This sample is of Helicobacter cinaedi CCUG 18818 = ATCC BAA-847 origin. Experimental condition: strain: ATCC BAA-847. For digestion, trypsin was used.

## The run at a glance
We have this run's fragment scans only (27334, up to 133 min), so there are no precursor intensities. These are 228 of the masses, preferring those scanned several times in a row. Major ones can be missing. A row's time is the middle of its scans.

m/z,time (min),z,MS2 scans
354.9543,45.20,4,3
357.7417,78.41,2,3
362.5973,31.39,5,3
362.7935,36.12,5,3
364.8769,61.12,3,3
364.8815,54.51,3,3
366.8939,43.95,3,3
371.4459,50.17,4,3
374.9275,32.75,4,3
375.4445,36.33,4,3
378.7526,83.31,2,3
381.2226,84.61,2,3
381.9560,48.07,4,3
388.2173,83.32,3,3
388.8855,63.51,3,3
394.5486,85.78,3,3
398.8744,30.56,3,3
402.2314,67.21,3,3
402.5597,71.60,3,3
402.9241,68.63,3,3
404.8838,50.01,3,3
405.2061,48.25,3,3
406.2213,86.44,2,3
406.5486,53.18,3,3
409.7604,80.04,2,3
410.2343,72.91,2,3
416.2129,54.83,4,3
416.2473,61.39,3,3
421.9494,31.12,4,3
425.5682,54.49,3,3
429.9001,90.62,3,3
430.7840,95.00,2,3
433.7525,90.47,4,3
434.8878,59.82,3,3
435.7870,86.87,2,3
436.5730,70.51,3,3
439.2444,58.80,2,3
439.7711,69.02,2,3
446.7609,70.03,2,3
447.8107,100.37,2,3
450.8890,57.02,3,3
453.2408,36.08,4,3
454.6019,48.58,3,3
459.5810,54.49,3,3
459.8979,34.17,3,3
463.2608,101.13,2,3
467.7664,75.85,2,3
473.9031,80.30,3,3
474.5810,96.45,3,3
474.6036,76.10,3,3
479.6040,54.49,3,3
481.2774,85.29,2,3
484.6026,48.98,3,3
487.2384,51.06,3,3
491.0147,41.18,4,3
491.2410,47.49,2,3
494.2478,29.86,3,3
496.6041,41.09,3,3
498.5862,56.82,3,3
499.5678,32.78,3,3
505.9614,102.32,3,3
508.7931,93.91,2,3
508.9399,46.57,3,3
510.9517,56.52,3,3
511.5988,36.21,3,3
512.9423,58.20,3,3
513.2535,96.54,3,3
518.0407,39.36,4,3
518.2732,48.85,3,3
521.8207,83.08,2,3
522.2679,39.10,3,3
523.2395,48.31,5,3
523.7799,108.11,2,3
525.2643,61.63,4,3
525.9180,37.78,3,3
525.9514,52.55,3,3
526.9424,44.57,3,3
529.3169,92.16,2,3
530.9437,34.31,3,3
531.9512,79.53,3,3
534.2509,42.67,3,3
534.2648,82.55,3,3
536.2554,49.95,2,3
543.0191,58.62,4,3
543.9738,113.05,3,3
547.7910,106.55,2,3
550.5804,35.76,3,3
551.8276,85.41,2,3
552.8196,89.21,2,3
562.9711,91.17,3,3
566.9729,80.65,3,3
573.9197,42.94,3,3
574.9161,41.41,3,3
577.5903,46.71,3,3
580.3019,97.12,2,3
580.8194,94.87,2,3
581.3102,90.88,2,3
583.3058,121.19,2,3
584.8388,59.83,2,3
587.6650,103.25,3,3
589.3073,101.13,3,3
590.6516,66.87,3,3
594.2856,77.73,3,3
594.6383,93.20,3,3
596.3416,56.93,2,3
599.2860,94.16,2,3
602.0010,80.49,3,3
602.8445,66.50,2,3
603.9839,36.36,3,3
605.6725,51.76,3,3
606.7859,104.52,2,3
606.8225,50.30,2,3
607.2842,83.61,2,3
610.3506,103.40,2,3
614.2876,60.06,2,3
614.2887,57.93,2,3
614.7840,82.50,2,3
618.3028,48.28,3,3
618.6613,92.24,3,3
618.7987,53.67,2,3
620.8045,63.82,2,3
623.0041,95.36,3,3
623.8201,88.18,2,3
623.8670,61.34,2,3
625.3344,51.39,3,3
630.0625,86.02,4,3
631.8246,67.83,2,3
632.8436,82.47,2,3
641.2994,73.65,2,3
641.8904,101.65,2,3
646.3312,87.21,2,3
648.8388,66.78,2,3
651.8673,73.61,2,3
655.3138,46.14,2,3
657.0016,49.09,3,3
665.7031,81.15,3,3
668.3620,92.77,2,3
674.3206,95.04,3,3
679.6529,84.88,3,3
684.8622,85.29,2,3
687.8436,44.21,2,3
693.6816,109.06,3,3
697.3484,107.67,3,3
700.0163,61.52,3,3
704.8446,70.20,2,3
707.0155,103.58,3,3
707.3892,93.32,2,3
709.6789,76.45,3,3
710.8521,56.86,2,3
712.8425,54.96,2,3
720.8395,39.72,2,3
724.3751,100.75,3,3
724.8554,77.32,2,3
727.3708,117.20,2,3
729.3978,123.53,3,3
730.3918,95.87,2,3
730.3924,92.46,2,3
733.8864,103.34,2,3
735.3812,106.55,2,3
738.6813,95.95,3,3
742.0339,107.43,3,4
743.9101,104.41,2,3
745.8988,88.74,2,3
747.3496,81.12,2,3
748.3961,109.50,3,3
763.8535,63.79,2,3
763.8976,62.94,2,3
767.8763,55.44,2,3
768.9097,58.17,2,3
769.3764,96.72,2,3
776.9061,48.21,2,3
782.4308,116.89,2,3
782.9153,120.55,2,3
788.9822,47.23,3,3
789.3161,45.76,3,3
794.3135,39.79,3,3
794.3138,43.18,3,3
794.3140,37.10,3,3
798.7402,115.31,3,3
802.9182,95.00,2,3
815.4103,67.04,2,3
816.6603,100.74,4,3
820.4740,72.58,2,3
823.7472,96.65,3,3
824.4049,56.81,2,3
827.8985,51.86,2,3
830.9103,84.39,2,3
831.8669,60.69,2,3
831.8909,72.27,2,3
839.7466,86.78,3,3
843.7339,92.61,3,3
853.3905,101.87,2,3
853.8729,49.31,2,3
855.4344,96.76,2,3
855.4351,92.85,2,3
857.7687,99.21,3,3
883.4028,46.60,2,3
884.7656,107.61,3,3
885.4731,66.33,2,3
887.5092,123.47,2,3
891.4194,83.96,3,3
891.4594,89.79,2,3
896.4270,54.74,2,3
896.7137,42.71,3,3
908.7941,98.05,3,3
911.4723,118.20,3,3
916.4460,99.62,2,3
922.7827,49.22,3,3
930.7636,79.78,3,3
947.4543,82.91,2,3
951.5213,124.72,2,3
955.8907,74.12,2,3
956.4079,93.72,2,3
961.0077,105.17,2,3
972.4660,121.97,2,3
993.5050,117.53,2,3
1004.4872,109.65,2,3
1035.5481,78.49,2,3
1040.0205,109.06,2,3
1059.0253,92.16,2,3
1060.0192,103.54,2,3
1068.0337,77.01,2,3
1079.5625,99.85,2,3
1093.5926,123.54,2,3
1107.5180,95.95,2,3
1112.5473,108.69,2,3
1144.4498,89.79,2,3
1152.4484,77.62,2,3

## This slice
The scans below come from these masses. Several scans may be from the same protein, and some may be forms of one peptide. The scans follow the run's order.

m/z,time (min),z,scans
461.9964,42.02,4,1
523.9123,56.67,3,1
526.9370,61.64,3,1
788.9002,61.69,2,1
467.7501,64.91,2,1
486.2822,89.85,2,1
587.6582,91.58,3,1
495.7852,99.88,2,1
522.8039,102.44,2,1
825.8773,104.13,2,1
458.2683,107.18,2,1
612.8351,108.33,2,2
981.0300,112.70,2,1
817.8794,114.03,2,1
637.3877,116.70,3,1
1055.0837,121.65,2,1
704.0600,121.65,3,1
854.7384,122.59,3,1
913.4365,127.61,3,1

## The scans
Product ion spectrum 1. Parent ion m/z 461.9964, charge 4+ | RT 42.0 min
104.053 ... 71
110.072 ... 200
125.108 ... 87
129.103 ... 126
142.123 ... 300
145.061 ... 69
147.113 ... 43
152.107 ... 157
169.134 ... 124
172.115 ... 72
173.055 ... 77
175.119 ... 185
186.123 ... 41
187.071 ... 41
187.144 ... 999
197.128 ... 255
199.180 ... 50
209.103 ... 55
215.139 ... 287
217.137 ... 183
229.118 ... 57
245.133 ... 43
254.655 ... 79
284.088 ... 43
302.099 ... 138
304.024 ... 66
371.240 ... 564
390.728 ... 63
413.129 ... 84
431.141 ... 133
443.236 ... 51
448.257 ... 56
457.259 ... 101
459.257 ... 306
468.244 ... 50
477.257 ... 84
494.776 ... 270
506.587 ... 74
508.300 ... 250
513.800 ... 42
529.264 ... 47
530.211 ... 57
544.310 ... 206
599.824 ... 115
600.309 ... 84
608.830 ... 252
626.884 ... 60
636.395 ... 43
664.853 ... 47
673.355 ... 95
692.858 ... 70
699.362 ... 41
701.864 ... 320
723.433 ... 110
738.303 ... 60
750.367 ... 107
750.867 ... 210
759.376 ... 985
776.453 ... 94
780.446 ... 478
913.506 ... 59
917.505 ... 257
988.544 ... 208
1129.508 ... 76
Peptide: none found

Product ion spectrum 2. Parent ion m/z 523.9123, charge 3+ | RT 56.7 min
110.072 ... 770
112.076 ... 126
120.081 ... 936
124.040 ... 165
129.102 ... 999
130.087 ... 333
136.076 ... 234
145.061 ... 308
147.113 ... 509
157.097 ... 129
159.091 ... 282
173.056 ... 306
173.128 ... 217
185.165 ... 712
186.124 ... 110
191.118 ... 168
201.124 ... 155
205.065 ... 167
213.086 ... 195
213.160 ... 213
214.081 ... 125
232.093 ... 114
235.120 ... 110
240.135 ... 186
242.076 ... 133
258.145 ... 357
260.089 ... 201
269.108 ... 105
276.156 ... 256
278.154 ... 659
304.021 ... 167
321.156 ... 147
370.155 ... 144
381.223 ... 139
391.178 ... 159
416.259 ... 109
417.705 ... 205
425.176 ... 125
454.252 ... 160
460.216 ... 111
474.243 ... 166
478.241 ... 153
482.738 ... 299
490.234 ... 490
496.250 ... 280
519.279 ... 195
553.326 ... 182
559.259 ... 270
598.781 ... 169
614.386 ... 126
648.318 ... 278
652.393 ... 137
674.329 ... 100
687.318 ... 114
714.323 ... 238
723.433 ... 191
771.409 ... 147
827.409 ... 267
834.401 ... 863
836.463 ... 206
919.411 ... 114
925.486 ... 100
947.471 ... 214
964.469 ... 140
Peptide: DGSLTMHLSHPDMK isolated at M+1
Assignment confidence: 99%
Interpreted peaks: 147.113 [y1], 278.154 [y2], 490.234 [y4], 714.323 [y6], 827.409 [y7], 964.469 [y8], 482.738 [y8++], 598.781 [y10++], 173.056 [b2], 260.089 [b3], 129.102 [y1-H2O], 130.087 [y1-NH3], 242.076 [b3-H2O], 145.061 [a2], 232.093 [a3], 240.135 [internal GSL-H2O], 258.145 [internal GSL], 370.155 [internal TMH], 110.072 [imm(H)]

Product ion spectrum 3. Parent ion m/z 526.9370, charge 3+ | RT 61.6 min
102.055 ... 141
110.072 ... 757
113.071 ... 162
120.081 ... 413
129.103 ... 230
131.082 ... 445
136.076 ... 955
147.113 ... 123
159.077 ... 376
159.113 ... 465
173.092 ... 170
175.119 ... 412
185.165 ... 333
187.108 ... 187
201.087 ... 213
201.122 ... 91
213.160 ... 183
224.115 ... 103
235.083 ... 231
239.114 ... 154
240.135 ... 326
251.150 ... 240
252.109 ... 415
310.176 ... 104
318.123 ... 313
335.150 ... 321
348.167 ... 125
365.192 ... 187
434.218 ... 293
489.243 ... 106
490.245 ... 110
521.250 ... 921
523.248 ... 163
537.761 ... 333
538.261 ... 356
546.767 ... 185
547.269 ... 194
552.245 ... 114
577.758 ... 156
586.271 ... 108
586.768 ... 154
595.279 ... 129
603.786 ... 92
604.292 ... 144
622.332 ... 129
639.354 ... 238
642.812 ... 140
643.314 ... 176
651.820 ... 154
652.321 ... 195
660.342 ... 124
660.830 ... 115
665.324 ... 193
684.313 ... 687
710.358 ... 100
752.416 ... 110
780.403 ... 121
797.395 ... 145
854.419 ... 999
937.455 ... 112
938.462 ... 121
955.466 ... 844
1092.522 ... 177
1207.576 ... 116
Peptide: ASVLNHTGLYSVC[Carbamidomethyl]R isolated at M+2
Assignment confidence: 99%
Interpreted peaks: 175.119 [y1], 335.150 [y2], 434.218 [y3], 521.250 [y4], 684.313 [y5], 797.395 [y6], 854.419 [y7], 955.466 [y8], 1092.522 [y9], 546.767 [y9++], 603.786 [y10++], 159.077 [b2], 622.332 [b6], 780.403 [b8], 318.123 [y2-NH3], 937.455 [y8-H2O], 537.761 [y9-H2O++], 595.279 [y10-NH3++], 651.820 [y11-NH3++], 240.135 [b3-H2O], 131.082 [a2], 159.113 [internal SV-CO], 185.165 [internal VL-CO], 187.108 [internal SV], 213.160 [internal VL], 224.115 [internal NH-CO], 239.114 [internal HT], 252.109 [internal NH], 365.192 [internal LNH], 110.072 [imm(H)], 136.076 [imm(Y)], 538.261 [y9-H2O++ iso1], 547.269 [y9++ iso1], 604.292 [y10++ iso1], 652.321 [y11-NH3++ iso1], 938.462 [y8-H2O iso1]

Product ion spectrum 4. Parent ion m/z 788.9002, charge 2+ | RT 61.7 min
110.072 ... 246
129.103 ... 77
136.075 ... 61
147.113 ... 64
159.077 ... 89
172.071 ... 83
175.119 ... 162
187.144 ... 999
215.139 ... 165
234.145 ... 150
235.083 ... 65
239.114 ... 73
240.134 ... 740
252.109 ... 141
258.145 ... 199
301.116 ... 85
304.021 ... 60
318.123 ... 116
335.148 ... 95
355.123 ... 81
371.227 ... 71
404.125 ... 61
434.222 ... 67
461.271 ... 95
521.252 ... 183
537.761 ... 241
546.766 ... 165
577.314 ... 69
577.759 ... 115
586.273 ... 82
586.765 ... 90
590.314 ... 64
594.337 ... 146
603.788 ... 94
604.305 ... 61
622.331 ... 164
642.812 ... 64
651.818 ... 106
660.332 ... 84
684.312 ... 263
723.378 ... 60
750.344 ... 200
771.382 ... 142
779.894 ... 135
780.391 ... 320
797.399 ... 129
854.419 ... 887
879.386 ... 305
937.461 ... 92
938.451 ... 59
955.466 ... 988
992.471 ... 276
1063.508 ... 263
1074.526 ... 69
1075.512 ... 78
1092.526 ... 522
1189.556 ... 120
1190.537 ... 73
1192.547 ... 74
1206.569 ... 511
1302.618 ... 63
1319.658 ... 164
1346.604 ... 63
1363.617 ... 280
Peptide: ASVLNHTGLYSVC[Carbamidomethyl]R
Assignment confidence: 99%
Interpreted peaks: 175.119 [y1], 335.148 [y2], 434.222 [y3], 521.252 [y4], 684.312 [y5], 797.399 [y6], 854.419 [y7], 955.466 [y8], 1092.526 [y9], 546.766 [y9++], 1206.569 [y10], 603.788 [y10++], 1319.658 [y11], 660.332 [y11++], 159.077 [b2], 258.145 [b3], 371.227 [b4], 622.331 [b6], 723.378 [b7], 318.123 [y2-NH3], 937.461 [y8-H2O], 537.761 [y9-H2O++], 1302.618 [y11-NH3], 651.818 [y11-NH3++], 240.134 [b3-H2O], 594.337 [a6], 779.894 [prec-H2O++], 239.114 [internal HT], 252.109 [internal NH], 110.072 [imm(H)], 136.075 [imm(Y)]
Likely co-fragmented peptide: TIGNEALEC[Carbamidomethyl]ENISK, 2+, precursor 789.38. Ions: 147.113 [y1], 215.139 [b2], 234.145 [y2], 461.271 [y4], 590.314 [y5], 750.344 [y6], 879.386 [y7], 992.471 [y8], 1063.508 [y9], 1192.547 [y10], 1363.617 [y12]

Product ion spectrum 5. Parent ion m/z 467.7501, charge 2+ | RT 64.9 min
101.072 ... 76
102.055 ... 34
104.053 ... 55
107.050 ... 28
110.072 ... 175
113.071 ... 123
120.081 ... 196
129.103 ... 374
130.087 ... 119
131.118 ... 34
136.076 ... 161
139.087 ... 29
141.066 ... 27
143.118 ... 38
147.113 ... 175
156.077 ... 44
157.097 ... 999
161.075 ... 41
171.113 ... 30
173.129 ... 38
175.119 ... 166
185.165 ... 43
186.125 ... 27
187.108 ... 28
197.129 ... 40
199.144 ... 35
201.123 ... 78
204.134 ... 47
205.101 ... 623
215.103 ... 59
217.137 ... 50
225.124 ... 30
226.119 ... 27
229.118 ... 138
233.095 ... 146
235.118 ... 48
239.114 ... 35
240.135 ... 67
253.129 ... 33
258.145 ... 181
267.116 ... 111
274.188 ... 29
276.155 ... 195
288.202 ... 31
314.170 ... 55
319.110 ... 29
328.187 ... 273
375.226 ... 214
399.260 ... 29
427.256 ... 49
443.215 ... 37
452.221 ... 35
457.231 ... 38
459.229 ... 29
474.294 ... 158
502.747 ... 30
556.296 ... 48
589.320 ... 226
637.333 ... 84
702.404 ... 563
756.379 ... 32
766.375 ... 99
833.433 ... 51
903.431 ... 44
Peptide: TMLDVVEK
Assignment confidence: 99%
Interpreted peaks: 147.113 [y1], 276.155 [y2], 375.226 [y3], 474.294 [y4], 589.320 [y5], 702.404 [y6], 233.095 [b2], 129.103 [y1-H2O], 130.087 [y1-NH3], 258.145 [y2-H2O], 205.101 [a2], 314.170 [internal DVV], 328.187 [internal LDV], 427.256 [internal LDVV], 443.215 [internal DVVE], 459.229 [internal MLDV], 102.055 [imm(E)], 104.053 [imm(M)]

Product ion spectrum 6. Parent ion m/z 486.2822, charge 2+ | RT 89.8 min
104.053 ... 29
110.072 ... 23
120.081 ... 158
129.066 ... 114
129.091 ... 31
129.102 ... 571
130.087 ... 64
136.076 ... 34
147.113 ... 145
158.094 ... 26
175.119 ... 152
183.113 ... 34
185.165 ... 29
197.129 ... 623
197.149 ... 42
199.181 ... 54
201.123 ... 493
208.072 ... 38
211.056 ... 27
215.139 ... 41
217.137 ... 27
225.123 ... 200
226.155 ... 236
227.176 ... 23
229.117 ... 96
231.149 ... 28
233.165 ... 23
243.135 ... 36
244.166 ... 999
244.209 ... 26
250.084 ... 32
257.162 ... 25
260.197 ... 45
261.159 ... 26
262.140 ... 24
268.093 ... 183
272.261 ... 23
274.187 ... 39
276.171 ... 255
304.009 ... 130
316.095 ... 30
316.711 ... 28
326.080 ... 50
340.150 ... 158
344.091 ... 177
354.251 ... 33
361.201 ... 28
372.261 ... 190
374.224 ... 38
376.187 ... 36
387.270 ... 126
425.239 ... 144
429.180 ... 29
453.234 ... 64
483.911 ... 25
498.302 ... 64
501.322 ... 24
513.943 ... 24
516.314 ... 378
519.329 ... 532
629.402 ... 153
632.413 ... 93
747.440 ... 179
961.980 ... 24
Peptide: [Gln->pyro-Glu]-QIDIFKPK
Assignment confidence: 99%
Interpreted peaks: 147.113 [y1], 244.166 [y2], 372.261 [y3], 519.329 [y4], 632.413 [y5], 316.711 [y5++], 747.440 [y6], 374.224 [y6++], 225.123 [b2], 340.150 [b3], 453.234 [b4], 129.102 [y1-H2O], 130.087 [y1-NH3], 226.155 [y2-H2O], 354.251 [y3-H2O], 501.322 [y4-H2O], 197.129 [a2], 425.239 [a4], 201.123 [internal ID-CO], 229.117 [internal ID], 233.165 [internal IF-CO], 261.159 [internal IF], 276.171 [internal FK], 376.187 [internal DIF], 120.081 [imm(F)]

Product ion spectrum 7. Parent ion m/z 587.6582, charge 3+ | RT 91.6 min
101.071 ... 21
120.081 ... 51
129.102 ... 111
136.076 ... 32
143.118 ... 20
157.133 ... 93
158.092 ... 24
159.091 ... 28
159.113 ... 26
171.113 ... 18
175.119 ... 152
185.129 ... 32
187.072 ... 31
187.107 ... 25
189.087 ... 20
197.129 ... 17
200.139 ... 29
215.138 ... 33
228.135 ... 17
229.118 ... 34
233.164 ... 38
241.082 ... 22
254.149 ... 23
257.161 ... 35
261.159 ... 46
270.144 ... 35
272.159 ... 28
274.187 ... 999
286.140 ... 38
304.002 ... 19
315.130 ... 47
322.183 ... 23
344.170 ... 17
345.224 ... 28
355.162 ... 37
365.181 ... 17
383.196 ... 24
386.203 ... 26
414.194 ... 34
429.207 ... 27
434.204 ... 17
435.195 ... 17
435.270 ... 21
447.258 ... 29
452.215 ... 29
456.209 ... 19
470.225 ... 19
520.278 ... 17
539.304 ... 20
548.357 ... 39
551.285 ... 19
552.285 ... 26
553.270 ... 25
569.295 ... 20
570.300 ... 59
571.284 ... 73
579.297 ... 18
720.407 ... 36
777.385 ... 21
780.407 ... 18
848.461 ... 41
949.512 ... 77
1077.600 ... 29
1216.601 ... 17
Peptide: ALQEELKTQGDILFR
Assignment confidence: 99%
Interpreted peaks: 175.119 [y1], 322.183 [y2], 435.270 [y3], 548.357 [y4], 720.407 [y6], 848.461 [y7], 949.512 [y8], 1077.600 [y9], 539.304 [y9++], 185.129 [b2], 158.092 [y1-NH3], 780.407 [y13-NH3++], 553.270 [b5-H2O], 157.133 [a2], 286.140 [internal GDI], 101.071 [imm(Q)], 120.081 [imm(F)]

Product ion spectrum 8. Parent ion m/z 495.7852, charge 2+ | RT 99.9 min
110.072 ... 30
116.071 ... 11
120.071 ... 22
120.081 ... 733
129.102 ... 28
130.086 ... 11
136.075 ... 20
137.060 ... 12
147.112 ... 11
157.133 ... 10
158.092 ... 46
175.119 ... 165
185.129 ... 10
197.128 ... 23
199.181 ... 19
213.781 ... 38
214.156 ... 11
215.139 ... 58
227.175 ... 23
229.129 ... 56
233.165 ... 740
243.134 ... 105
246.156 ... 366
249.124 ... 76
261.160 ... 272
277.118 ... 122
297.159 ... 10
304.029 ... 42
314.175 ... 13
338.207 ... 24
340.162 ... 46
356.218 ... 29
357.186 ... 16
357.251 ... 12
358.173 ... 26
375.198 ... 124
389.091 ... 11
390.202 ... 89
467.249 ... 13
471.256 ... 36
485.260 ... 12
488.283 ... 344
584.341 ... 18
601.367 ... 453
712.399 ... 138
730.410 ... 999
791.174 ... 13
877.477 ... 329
Peptide: LFEILEAR
Assignment confidence: 99%
Interpreted peaks: 175.119 [y1], 246.156 [y2], 375.198 [y3], 488.283 [y4], 601.367 [y5], 730.410 [y6], 877.477 [y7], 261.160 [b2], 390.202 [b3], 158.092 [y1-NH3], 229.129 [y2-NH3], 357.186 [y3-H2O], 358.173 [y3-NH3], 471.256 [y4-NH3], 584.341 [y5-NH3], 712.399 [y6-H2O], 233.165 [a2], 199.181 [internal IL-CO], 215.139 [internal EI-CO], 227.175 [internal IL], 243.134 [internal EI], 249.124 [internal FE-CO], 277.118 [internal FE], 338.207 [internal EIL-H2O], 356.218 [internal EIL], 485.260 [internal EILE], 120.081 [imm(F)]

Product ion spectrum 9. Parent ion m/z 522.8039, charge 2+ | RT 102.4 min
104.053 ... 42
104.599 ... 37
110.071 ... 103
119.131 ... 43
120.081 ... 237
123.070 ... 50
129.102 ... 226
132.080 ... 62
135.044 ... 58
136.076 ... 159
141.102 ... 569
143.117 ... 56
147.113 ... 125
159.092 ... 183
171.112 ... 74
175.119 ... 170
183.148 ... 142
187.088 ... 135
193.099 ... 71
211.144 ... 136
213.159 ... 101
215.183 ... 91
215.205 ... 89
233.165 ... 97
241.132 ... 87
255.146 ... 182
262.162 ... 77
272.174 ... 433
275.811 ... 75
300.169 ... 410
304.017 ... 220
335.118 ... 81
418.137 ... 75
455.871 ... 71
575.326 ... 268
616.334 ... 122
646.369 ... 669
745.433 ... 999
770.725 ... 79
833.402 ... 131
Peptide: IWVAGFVPR
Assignment confidence: 99%
Interpreted peaks: 175.119 [y1], 272.174 [y2], 575.326 [y5], 646.369 [y6], 745.433 [y7], 300.169 [b2], 255.146 [y2-NH3], 143.117 [internal VA-CO], 171.112 [internal VA], 120.081 [imm(F)], 159.092 [imm(W)]

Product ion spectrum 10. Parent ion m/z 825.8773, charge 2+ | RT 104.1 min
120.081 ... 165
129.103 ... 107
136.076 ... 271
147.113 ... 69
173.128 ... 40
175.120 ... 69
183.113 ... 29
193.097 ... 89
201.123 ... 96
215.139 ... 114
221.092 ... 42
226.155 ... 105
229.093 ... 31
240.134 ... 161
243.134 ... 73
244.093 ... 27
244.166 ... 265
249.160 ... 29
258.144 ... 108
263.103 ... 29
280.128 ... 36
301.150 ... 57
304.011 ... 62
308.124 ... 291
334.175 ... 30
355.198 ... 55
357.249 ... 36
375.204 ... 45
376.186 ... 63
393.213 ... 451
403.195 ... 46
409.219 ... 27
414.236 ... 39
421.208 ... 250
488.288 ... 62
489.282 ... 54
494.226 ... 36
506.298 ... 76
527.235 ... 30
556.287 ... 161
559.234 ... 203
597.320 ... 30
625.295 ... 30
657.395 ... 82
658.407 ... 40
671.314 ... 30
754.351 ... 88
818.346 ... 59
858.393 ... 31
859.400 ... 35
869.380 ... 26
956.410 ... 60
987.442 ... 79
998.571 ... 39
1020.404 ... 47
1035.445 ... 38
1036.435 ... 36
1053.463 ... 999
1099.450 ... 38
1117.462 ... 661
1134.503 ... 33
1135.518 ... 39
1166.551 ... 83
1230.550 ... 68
Peptide: LSGYIPSDM[Oxidation]DFSFR
Assignment confidence: 99%
Interpreted peaks: 175.120 [y1], 409.219 [y3], 556.287 [y4], 671.314 [y5], 818.346 [y6], 1020.404 [y8], 1117.462 [y9], 559.234 [y9++], 1230.550 [y10], 201.123 [b2], 258.144 [b3], 421.208 [b4], 754.351 [y6-CH4SO], 869.380 [y7-CH4SO], 956.410 [y8-CH4SO], 1053.463 [y9-CH4SO], 1099.450 [y9-H2O], 527.235 [y9-CH4SO++], 1166.551 [y10-CH4SO], 183.113 [b2-H2O], 240.134 [b3-H2O], 403.195 [b4-H2O], 173.128 [a2], 393.213 [a4], 308.124 [internal SGY], 334.175 [internal GYI], 120.081 [imm(F)], 136.076 [imm(Y)]

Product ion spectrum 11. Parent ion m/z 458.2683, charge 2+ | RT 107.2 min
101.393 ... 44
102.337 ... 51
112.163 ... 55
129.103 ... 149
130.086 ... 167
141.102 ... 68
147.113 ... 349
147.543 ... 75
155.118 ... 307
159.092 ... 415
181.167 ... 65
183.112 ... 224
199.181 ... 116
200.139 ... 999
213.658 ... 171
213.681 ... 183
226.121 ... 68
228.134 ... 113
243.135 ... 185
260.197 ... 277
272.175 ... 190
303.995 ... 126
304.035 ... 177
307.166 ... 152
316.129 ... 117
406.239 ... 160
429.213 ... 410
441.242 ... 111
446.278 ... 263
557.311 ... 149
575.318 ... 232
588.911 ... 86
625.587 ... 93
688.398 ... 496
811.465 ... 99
Peptide: NLLEWIK
Assignment confidence: 99%
Interpreted peaks: 147.113 [y1], 260.197 [y2], 446.278 [y3], 575.318 [y4], 688.398 [y5], 228.134 [b2], 129.103 [y1-H2O], 130.086 [y1-NH3], 557.311 [y4-H2O], 200.139 [a2], 243.135 [internal LE], 316.129 [internal EW], 429.213 [internal LEW], 159.092 [imm(W)]

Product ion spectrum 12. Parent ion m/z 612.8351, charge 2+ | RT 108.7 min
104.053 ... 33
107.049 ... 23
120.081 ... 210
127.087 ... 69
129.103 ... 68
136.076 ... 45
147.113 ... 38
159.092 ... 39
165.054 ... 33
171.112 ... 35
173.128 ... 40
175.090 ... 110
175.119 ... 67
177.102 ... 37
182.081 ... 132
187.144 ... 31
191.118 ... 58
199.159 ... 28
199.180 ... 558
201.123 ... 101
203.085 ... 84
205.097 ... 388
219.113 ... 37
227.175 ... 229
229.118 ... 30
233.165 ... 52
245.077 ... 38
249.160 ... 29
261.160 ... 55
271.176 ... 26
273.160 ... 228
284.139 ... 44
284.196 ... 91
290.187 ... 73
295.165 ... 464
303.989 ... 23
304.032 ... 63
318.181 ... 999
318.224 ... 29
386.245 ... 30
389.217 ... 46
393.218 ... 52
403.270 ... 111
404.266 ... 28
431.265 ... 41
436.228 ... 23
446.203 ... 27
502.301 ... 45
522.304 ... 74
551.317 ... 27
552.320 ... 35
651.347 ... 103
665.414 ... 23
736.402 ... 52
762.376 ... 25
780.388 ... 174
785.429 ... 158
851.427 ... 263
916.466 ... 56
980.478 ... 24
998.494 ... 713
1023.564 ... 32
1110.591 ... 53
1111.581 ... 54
Peptide: IIFAEESFLR
Assignment confidence: 99%
Interpreted peaks: 175.119 [y1], 522.304 [y4], 651.347 [y5], 780.388 [y6], 851.427 [y7], 998.494 [y8], 1111.581 [y9], 227.175 [b2], 271.176 [y2-NH3], 762.376 [y6-H2O], 980.478 [y8-H2O], 199.180 [a2], 120.081 [imm(F)]

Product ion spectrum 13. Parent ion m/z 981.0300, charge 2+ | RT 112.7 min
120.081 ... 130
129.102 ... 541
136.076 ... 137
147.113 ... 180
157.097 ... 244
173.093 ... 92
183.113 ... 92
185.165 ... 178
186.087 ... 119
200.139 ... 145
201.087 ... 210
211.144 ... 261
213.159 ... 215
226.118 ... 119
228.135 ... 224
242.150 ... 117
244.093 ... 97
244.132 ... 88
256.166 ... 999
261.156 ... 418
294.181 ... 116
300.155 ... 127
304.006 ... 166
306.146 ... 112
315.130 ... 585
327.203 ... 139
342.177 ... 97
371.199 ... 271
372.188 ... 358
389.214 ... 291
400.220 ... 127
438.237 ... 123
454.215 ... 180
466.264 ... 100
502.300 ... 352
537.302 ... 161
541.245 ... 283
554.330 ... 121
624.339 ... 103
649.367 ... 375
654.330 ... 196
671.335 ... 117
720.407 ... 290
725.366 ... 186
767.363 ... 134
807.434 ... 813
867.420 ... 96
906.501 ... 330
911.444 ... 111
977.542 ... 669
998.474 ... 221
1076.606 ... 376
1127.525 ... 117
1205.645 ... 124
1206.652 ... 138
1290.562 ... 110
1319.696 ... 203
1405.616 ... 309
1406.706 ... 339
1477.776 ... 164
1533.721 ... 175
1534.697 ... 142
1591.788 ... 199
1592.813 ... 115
Peptide: GVVLNASNEVAVSAFLQNK isolated at M+1
Assignment confidence: 99%
Interpreted peaks: 147.113 [y1], 261.156 [y2], 389.214 [y3], 502.300 [y4], 649.367 [y5], 720.407 [y6], 807.434 [y7], 906.501 [y8], 977.542 [y9], 1076.606 [y10], 1205.645 [y11], 1319.696 [y12], 1406.706 [y13], 1477.776 [y14], 1591.788 [y15], 157.097 [b2], 256.166 [b3], 554.330 [b6], 244.132 [y2-NH3], 372.188 [y3-NH3], 466.264 [b5-NH3], 537.302 [b6-NH3], 624.339 [b7-NH3], 867.420 [b9-NH3], 129.102 [a2], 185.165 [internal VL-CO], 186.087 [internal NA], 200.139 [internal LN-CO], 213.159 [internal VL], 228.135 [internal LN], 242.150 [internal LQ], 244.093 [internal NE], 300.155 [internal EVA], 306.146 [internal SAF], 327.203 [internal VLN], 120.081 [imm(F)], 1206.652 [y11 iso1]

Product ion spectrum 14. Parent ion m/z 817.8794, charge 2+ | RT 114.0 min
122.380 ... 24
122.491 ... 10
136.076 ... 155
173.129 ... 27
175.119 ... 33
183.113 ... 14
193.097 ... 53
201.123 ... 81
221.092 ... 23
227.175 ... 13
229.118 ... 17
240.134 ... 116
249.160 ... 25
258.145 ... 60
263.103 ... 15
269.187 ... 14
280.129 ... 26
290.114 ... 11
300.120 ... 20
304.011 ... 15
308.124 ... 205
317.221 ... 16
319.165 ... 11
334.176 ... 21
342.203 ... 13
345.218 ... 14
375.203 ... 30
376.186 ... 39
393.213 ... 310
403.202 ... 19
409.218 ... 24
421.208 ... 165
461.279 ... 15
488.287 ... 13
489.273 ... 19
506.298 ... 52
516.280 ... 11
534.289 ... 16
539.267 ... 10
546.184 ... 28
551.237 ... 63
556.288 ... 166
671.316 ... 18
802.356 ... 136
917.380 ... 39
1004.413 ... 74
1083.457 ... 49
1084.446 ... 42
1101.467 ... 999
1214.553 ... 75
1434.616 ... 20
Relative to scan 10, the neutral mass is about 16.00 Da lighter. Shared peaks include scan 10's b2, b3, b4, y1, y3, y4 and y5. Moved by the same mass, divided by the ion's charge: scan 10's y6 to 802.356, y8 to 1004.413, y9 to 1101.467, y9++ to 551.237, y10 to 1214.553.
Peptide: LSGYIPSDMDFSFR
Assignment confidence: 99%
Interpreted peaks: 175.119 [y1], 409.218 [y3], 556.288 [y4], 671.316 [y5], 802.356 [y6], 917.380 [y7], 1004.413 [y8], 1101.467 [y9], 551.237 [y9++], 1214.553 [y10], 201.123 [b2], 258.145 [b3], 421.208 [b4], 534.289 [b5], 1083.457 [y9-H2O], 1084.446 [y9-NH3], 183.113 [b2-H2O], 240.134 [b3-H2O], 403.202 [b4-H2O], 516.280 [b5-H2O], 173.129 [a2], 393.213 [a4], 506.298 [a5], 193.097 [internal GY-CO], 221.092 [internal GY], 263.103 [internal DF], 290.114 [internal SGY-H2O], 300.120 [internal PSD], 308.124 [internal SGY], 334.176 [internal GYI], 546.184 [internal PSDMD], 136.076 [imm(Y)]

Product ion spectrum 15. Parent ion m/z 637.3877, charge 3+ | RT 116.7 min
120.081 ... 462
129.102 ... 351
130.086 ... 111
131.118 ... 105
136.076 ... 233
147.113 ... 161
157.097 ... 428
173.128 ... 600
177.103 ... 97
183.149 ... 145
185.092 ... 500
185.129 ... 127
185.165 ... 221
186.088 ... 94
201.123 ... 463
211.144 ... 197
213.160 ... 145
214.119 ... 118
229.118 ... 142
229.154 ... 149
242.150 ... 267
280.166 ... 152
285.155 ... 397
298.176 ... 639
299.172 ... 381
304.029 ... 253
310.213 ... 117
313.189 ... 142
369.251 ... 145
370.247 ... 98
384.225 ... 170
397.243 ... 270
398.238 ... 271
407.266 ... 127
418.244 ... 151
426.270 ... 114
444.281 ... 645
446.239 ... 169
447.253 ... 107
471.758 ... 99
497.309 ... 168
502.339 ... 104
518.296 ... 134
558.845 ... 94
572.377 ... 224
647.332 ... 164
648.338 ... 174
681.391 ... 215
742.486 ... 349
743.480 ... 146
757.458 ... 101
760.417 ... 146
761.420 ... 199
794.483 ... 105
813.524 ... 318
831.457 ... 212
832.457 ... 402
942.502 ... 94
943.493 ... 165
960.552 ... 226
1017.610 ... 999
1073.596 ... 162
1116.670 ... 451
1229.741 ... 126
Peptide: SPLVVNALVGFAGLKPSLK
Assignment confidence: 99%
Interpreted peaks: 147.113 [y1], 444.281 [y4], 572.377 [y5], 742.486 [y7], 813.524 [y8], 407.266 [y8++], 1017.610 [y10], 1116.670 [y11], 558.845 [y11++], 1229.741 [y12], 757.458 [y15++], 185.092 [b2], 298.176 [b3], 397.243 [b4], 681.391 [b7], 794.483 [b8], 129.102 [y1-H2O], 130.086 [y1-NH3], 426.270 [y4-H2O], 280.166 [b3-H2O], 157.097 [a2], 369.251 [a4], 173.128 [internal SL-CO], 183.149 [internal PL-CO], 185.129 [internal AL], 185.165 [internal LV-CO], 186.088 [internal NA], 201.123 [internal SL], 211.144 [internal PL], 213.160 [internal LV], 214.119 [internal VN], 242.150 [internal AGL], 285.155 [internal VNA], 299.172 [internal NAL], 310.213 [internal PLV], 313.189 [internal VVN], 370.247 [internal AGLK], 384.225 [internal VVNA], 398.238 [internal VNAL], 120.081 [imm(F)]

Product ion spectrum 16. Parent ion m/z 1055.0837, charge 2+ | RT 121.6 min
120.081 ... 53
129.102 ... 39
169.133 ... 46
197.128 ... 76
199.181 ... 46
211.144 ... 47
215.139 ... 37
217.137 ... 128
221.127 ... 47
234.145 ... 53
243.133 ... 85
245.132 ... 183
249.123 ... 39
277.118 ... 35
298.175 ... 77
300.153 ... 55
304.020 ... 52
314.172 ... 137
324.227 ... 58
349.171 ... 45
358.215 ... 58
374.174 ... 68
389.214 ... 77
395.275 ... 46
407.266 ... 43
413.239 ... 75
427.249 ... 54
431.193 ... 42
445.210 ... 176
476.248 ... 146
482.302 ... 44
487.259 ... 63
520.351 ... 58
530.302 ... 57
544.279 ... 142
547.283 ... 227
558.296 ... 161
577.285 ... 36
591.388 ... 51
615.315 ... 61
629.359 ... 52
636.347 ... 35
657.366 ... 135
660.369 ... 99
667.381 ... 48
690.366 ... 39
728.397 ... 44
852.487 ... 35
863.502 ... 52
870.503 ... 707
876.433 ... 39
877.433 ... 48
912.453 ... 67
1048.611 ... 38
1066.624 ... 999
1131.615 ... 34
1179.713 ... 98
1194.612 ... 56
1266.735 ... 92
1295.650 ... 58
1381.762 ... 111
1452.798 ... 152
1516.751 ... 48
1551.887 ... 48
Peptide: LMIEAVADSIPVPLIASGGAGK
Assignment confidence: 99%
Interpreted peaks: 389.214 [y5], 476.248 [y6], 547.283 [y7], 660.369 [y8], 870.503 [y10], 1066.624 [y12], 1179.713 [y13], 1266.735 [y14], 1381.762 [y15], 1452.798 [y16], 1551.887 [y17], 245.132 [b2], 358.215 [b3], 487.259 [b4], 558.296 [b5], 657.366 [b6], 728.397 [b7], 129.102 [y1-H2O], 852.487 [y10-H2O], 1048.611 [y12-H2O], 912.453 [b9-H2O], 217.137 [a2], 530.302 [a5], 169.133 [internal PV-CO], 197.128 [internal PV], 211.144 [internal IP], 215.139 [internal IE-CO], 243.133 [internal IE], 298.175 [internal SIP], 300.153 [internal EAV], 314.172 [internal IEA], 324.227 [internal PLI], 374.174 [internal MIE], 407.266 [internal IPVP], 413.239 [internal IEAV], 445.210 [internal MIEA], 520.351 [internal PVPLI], 591.388 [internal PVPLIA]

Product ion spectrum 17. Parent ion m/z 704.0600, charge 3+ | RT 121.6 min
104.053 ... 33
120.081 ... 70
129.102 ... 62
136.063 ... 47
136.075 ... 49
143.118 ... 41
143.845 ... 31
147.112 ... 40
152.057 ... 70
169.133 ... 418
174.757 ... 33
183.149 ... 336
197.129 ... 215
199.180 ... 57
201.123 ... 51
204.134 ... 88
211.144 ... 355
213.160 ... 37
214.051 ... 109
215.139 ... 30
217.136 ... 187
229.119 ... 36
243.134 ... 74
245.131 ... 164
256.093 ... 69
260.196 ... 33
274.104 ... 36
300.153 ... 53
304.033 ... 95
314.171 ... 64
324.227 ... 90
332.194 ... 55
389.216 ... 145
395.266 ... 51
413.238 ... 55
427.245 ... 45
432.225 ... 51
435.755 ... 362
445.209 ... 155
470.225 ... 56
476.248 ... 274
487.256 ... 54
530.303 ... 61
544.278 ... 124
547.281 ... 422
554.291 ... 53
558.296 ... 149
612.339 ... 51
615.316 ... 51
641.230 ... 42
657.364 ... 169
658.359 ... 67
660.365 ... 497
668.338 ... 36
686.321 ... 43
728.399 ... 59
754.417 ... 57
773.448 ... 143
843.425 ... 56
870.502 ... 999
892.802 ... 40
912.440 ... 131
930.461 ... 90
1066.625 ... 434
Peptide: LMIEAVADSIPVPLIASGGAGK isolated at M+1
Assignment confidence: 99%
Interpreted peaks: 147.112 [y1], 204.134 [y2], 332.194 [y4], 389.216 [y5], 476.248 [y6], 547.281 [y7], 660.365 [y8], 773.448 [y9], 870.502 [y10], 435.755 [y10++], 1066.625 [y12], 245.131 [b2], 487.256 [b4], 558.296 [b5], 657.364 [b6], 728.399 [b7], 843.425 [b8], 930.461 [b9], 129.102 [y1-H2O], 427.245 [y10-NH3++], 912.440 [b9-H2O], 217.136 [a2], 530.303 [a5], 169.133 [internal PV-CO], 183.149 [internal IP-CO], 197.129 [internal PV], 201.123 [internal SI], 211.144 [internal IP], 215.139 [internal IE-CO], 243.134 [internal IE], 256.093 [internal ADS-H2O], 274.104 [internal ADS], 300.153 [internal EAV], 314.171 [internal IEA], 324.227 [internal PLI], 395.266 [internal PLIA], 413.238 [internal IEAV], 445.209 [internal MIEA], 104.053 [imm(M)]

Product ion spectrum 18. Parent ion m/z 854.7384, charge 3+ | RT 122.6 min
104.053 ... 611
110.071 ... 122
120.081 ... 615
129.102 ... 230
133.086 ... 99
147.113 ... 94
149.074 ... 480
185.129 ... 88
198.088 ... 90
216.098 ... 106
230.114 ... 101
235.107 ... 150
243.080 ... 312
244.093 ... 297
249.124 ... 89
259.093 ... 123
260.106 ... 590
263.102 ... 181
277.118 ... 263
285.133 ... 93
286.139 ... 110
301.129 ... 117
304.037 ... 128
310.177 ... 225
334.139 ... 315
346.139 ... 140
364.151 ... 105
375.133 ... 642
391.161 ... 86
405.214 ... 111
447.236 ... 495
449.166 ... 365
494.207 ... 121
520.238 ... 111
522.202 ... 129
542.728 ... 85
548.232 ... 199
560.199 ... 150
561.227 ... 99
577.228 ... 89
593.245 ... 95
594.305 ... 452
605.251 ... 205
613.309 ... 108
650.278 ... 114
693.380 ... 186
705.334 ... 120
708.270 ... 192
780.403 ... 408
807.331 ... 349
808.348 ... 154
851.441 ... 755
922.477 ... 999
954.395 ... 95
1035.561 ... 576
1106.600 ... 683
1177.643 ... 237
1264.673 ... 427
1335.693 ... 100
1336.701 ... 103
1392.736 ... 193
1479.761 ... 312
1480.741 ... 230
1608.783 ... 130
Peptide: MQDFADVFESGASAALAASVFHYK
Assignment confidence: 99%
Interpreted peaks: 147.113 [y1], 310.177 [y2], 447.236 [y3], 594.305 [y4], 693.380 [y5], 780.403 [y6], 851.441 [y7], 922.477 [y8], 1035.561 [y9], 1106.600 [y10], 1177.643 [y11], 1264.673 [y12], 1335.693 [y13], 1392.736 [y14], 1479.761 [y15], 1608.783 [y16], 260.106 [b2], 375.133 [b3], 522.202 [b4], 593.245 [b5], 708.270 [b6], 807.331 [b7], 954.395 [b8], 129.102 [y1-H2O], 243.080 [b2-NH3], 494.207 [a4], 185.129 [internal AL], 198.088 [internal SGA-H2O], 216.098 [internal SGA], 230.114 [internal ASA], 235.107 [internal DF-CO], 244.093 [internal QD], 249.124 [internal FE-CO], 263.102 [internal DF], 277.118 [internal FE], 285.133 [internal FH], 286.139 [internal ADV], 301.129 [internal HY], 334.139 [internal DFA], 346.139 [internal FES-H2O], 364.151 [internal FES], 391.161 [internal QDF], 405.214 [internal ASVF], 449.166 [internal DFAD], 104.053 [imm(M)], 110.071 [imm(H)], 120.081 [imm(F)], 1336.701 [y13 iso1]

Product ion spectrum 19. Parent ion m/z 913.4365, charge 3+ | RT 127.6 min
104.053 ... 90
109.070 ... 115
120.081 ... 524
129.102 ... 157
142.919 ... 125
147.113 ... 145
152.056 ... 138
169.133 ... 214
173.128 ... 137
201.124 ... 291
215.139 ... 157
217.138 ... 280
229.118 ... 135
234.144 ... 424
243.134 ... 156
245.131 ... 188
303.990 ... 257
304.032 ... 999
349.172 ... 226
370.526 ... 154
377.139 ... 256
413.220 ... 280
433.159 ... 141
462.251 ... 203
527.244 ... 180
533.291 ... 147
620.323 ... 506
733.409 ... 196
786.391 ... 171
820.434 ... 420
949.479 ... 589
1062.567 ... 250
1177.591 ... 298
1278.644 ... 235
Peptide: LMNDFAGFDFTSLTDIESISALDSK isolated at M+1
Assignment confidence: 98%
Interpreted peaks: 147.113 [y1], 234.144 [y2], 349.172 [y3], 462.251 [y4], 533.291 [y5], 620.323 [y6], 733.409 [y7], 820.434 [y8], 949.479 [y9], 1062.567 [y10], 1177.591 [y11], 1278.644 [y12], 245.131 [b2], 129.102 [y1-H2O], 217.138 [a2], 173.128 [internal SL-CO], 201.124 [internal SL], 215.139 [internal LT], 229.118 [internal DI], 243.134 [internal IE], 104.053 [imm(M)], 120.081 [imm(F)]

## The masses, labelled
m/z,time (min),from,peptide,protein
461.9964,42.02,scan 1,not assigned,-
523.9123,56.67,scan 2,DGSLTMHLSHPDMK isolated at M+1,dxr
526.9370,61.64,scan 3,ASVLNHTGLYSVC[Carbamidomethyl]R isolated at M+2,Methyltransferase (A0ABN0BB66)
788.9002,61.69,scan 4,ASVLNHTGLYSVC[Carbamidomethyl]R,Methyltransferase (A0ABN0BB66)
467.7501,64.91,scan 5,TMLDVVEK,hisF
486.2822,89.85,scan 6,[Gln->pyro-Glu]-QIDIFKPK,dxr
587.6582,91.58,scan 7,ALQEELKTQGDILFR,Methyltransferase (A0ABN0BB66)
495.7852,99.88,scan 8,LFEILEAR,dxr
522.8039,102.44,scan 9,IWVAGFVPR,Methyltransferase (A0ABN0BB66)
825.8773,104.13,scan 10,LSGYIPSDM[Oxidation]DFSFR,Methyltransferase (A0ABN0BB66)
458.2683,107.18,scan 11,NLLEWIK,hisF
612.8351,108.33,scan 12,IIFAEESFLR,Methyltransferase (A0ABN0BB66)
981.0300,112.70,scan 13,GVVLNASNEVAVSAFLQNK isolated at M+1,dxr
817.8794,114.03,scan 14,LSGYIPSDMDFSFR,Methyltransferase (A0ABN0BB66)
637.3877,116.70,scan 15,SPLVVNALVGFAGLKPSLK,dxr
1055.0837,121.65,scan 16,LMIEAVADSIPVPLIASGGAGK,hisF
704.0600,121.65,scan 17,LMIEAVADSIPVPLIASGGAGK isolated at M+1,hisF
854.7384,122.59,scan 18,MQDFADVFESGASAALAASVFHYK,hisF
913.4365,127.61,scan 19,LMNDFAGFDFTSLTDIESISALDSK isolated at M+1,dxr

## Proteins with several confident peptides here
- Scans 2, 6, 8, 13, 15 and 19: 6 peptides of 1-deoxy-D-xylulose 5-phosphate reductoisomerase (dxr, A0ABN0B8F3). These scans cover residues 40-47, 83-101, 199-206, 232-245, 299-317 and 330-354 of its 367 residues.
- Scans 3, 4, 7, 9, 10, 12 and 14: 5 peptides of Methyltransferase (HCCG_01406, A0ABN0BB66). These scans cover residues 2-16, 66-74, 86-99, 137-146 and 167-180 of its 254 residues.
- Scans 5, 11, 16, 17 and 18: 4 peptides of Imidazole glycerol phosphate synthase subunit HisF (hisF, A0AAI8MPS4). These scans cover residues 62-69, 154-160 and 187-232 of its 252 residues.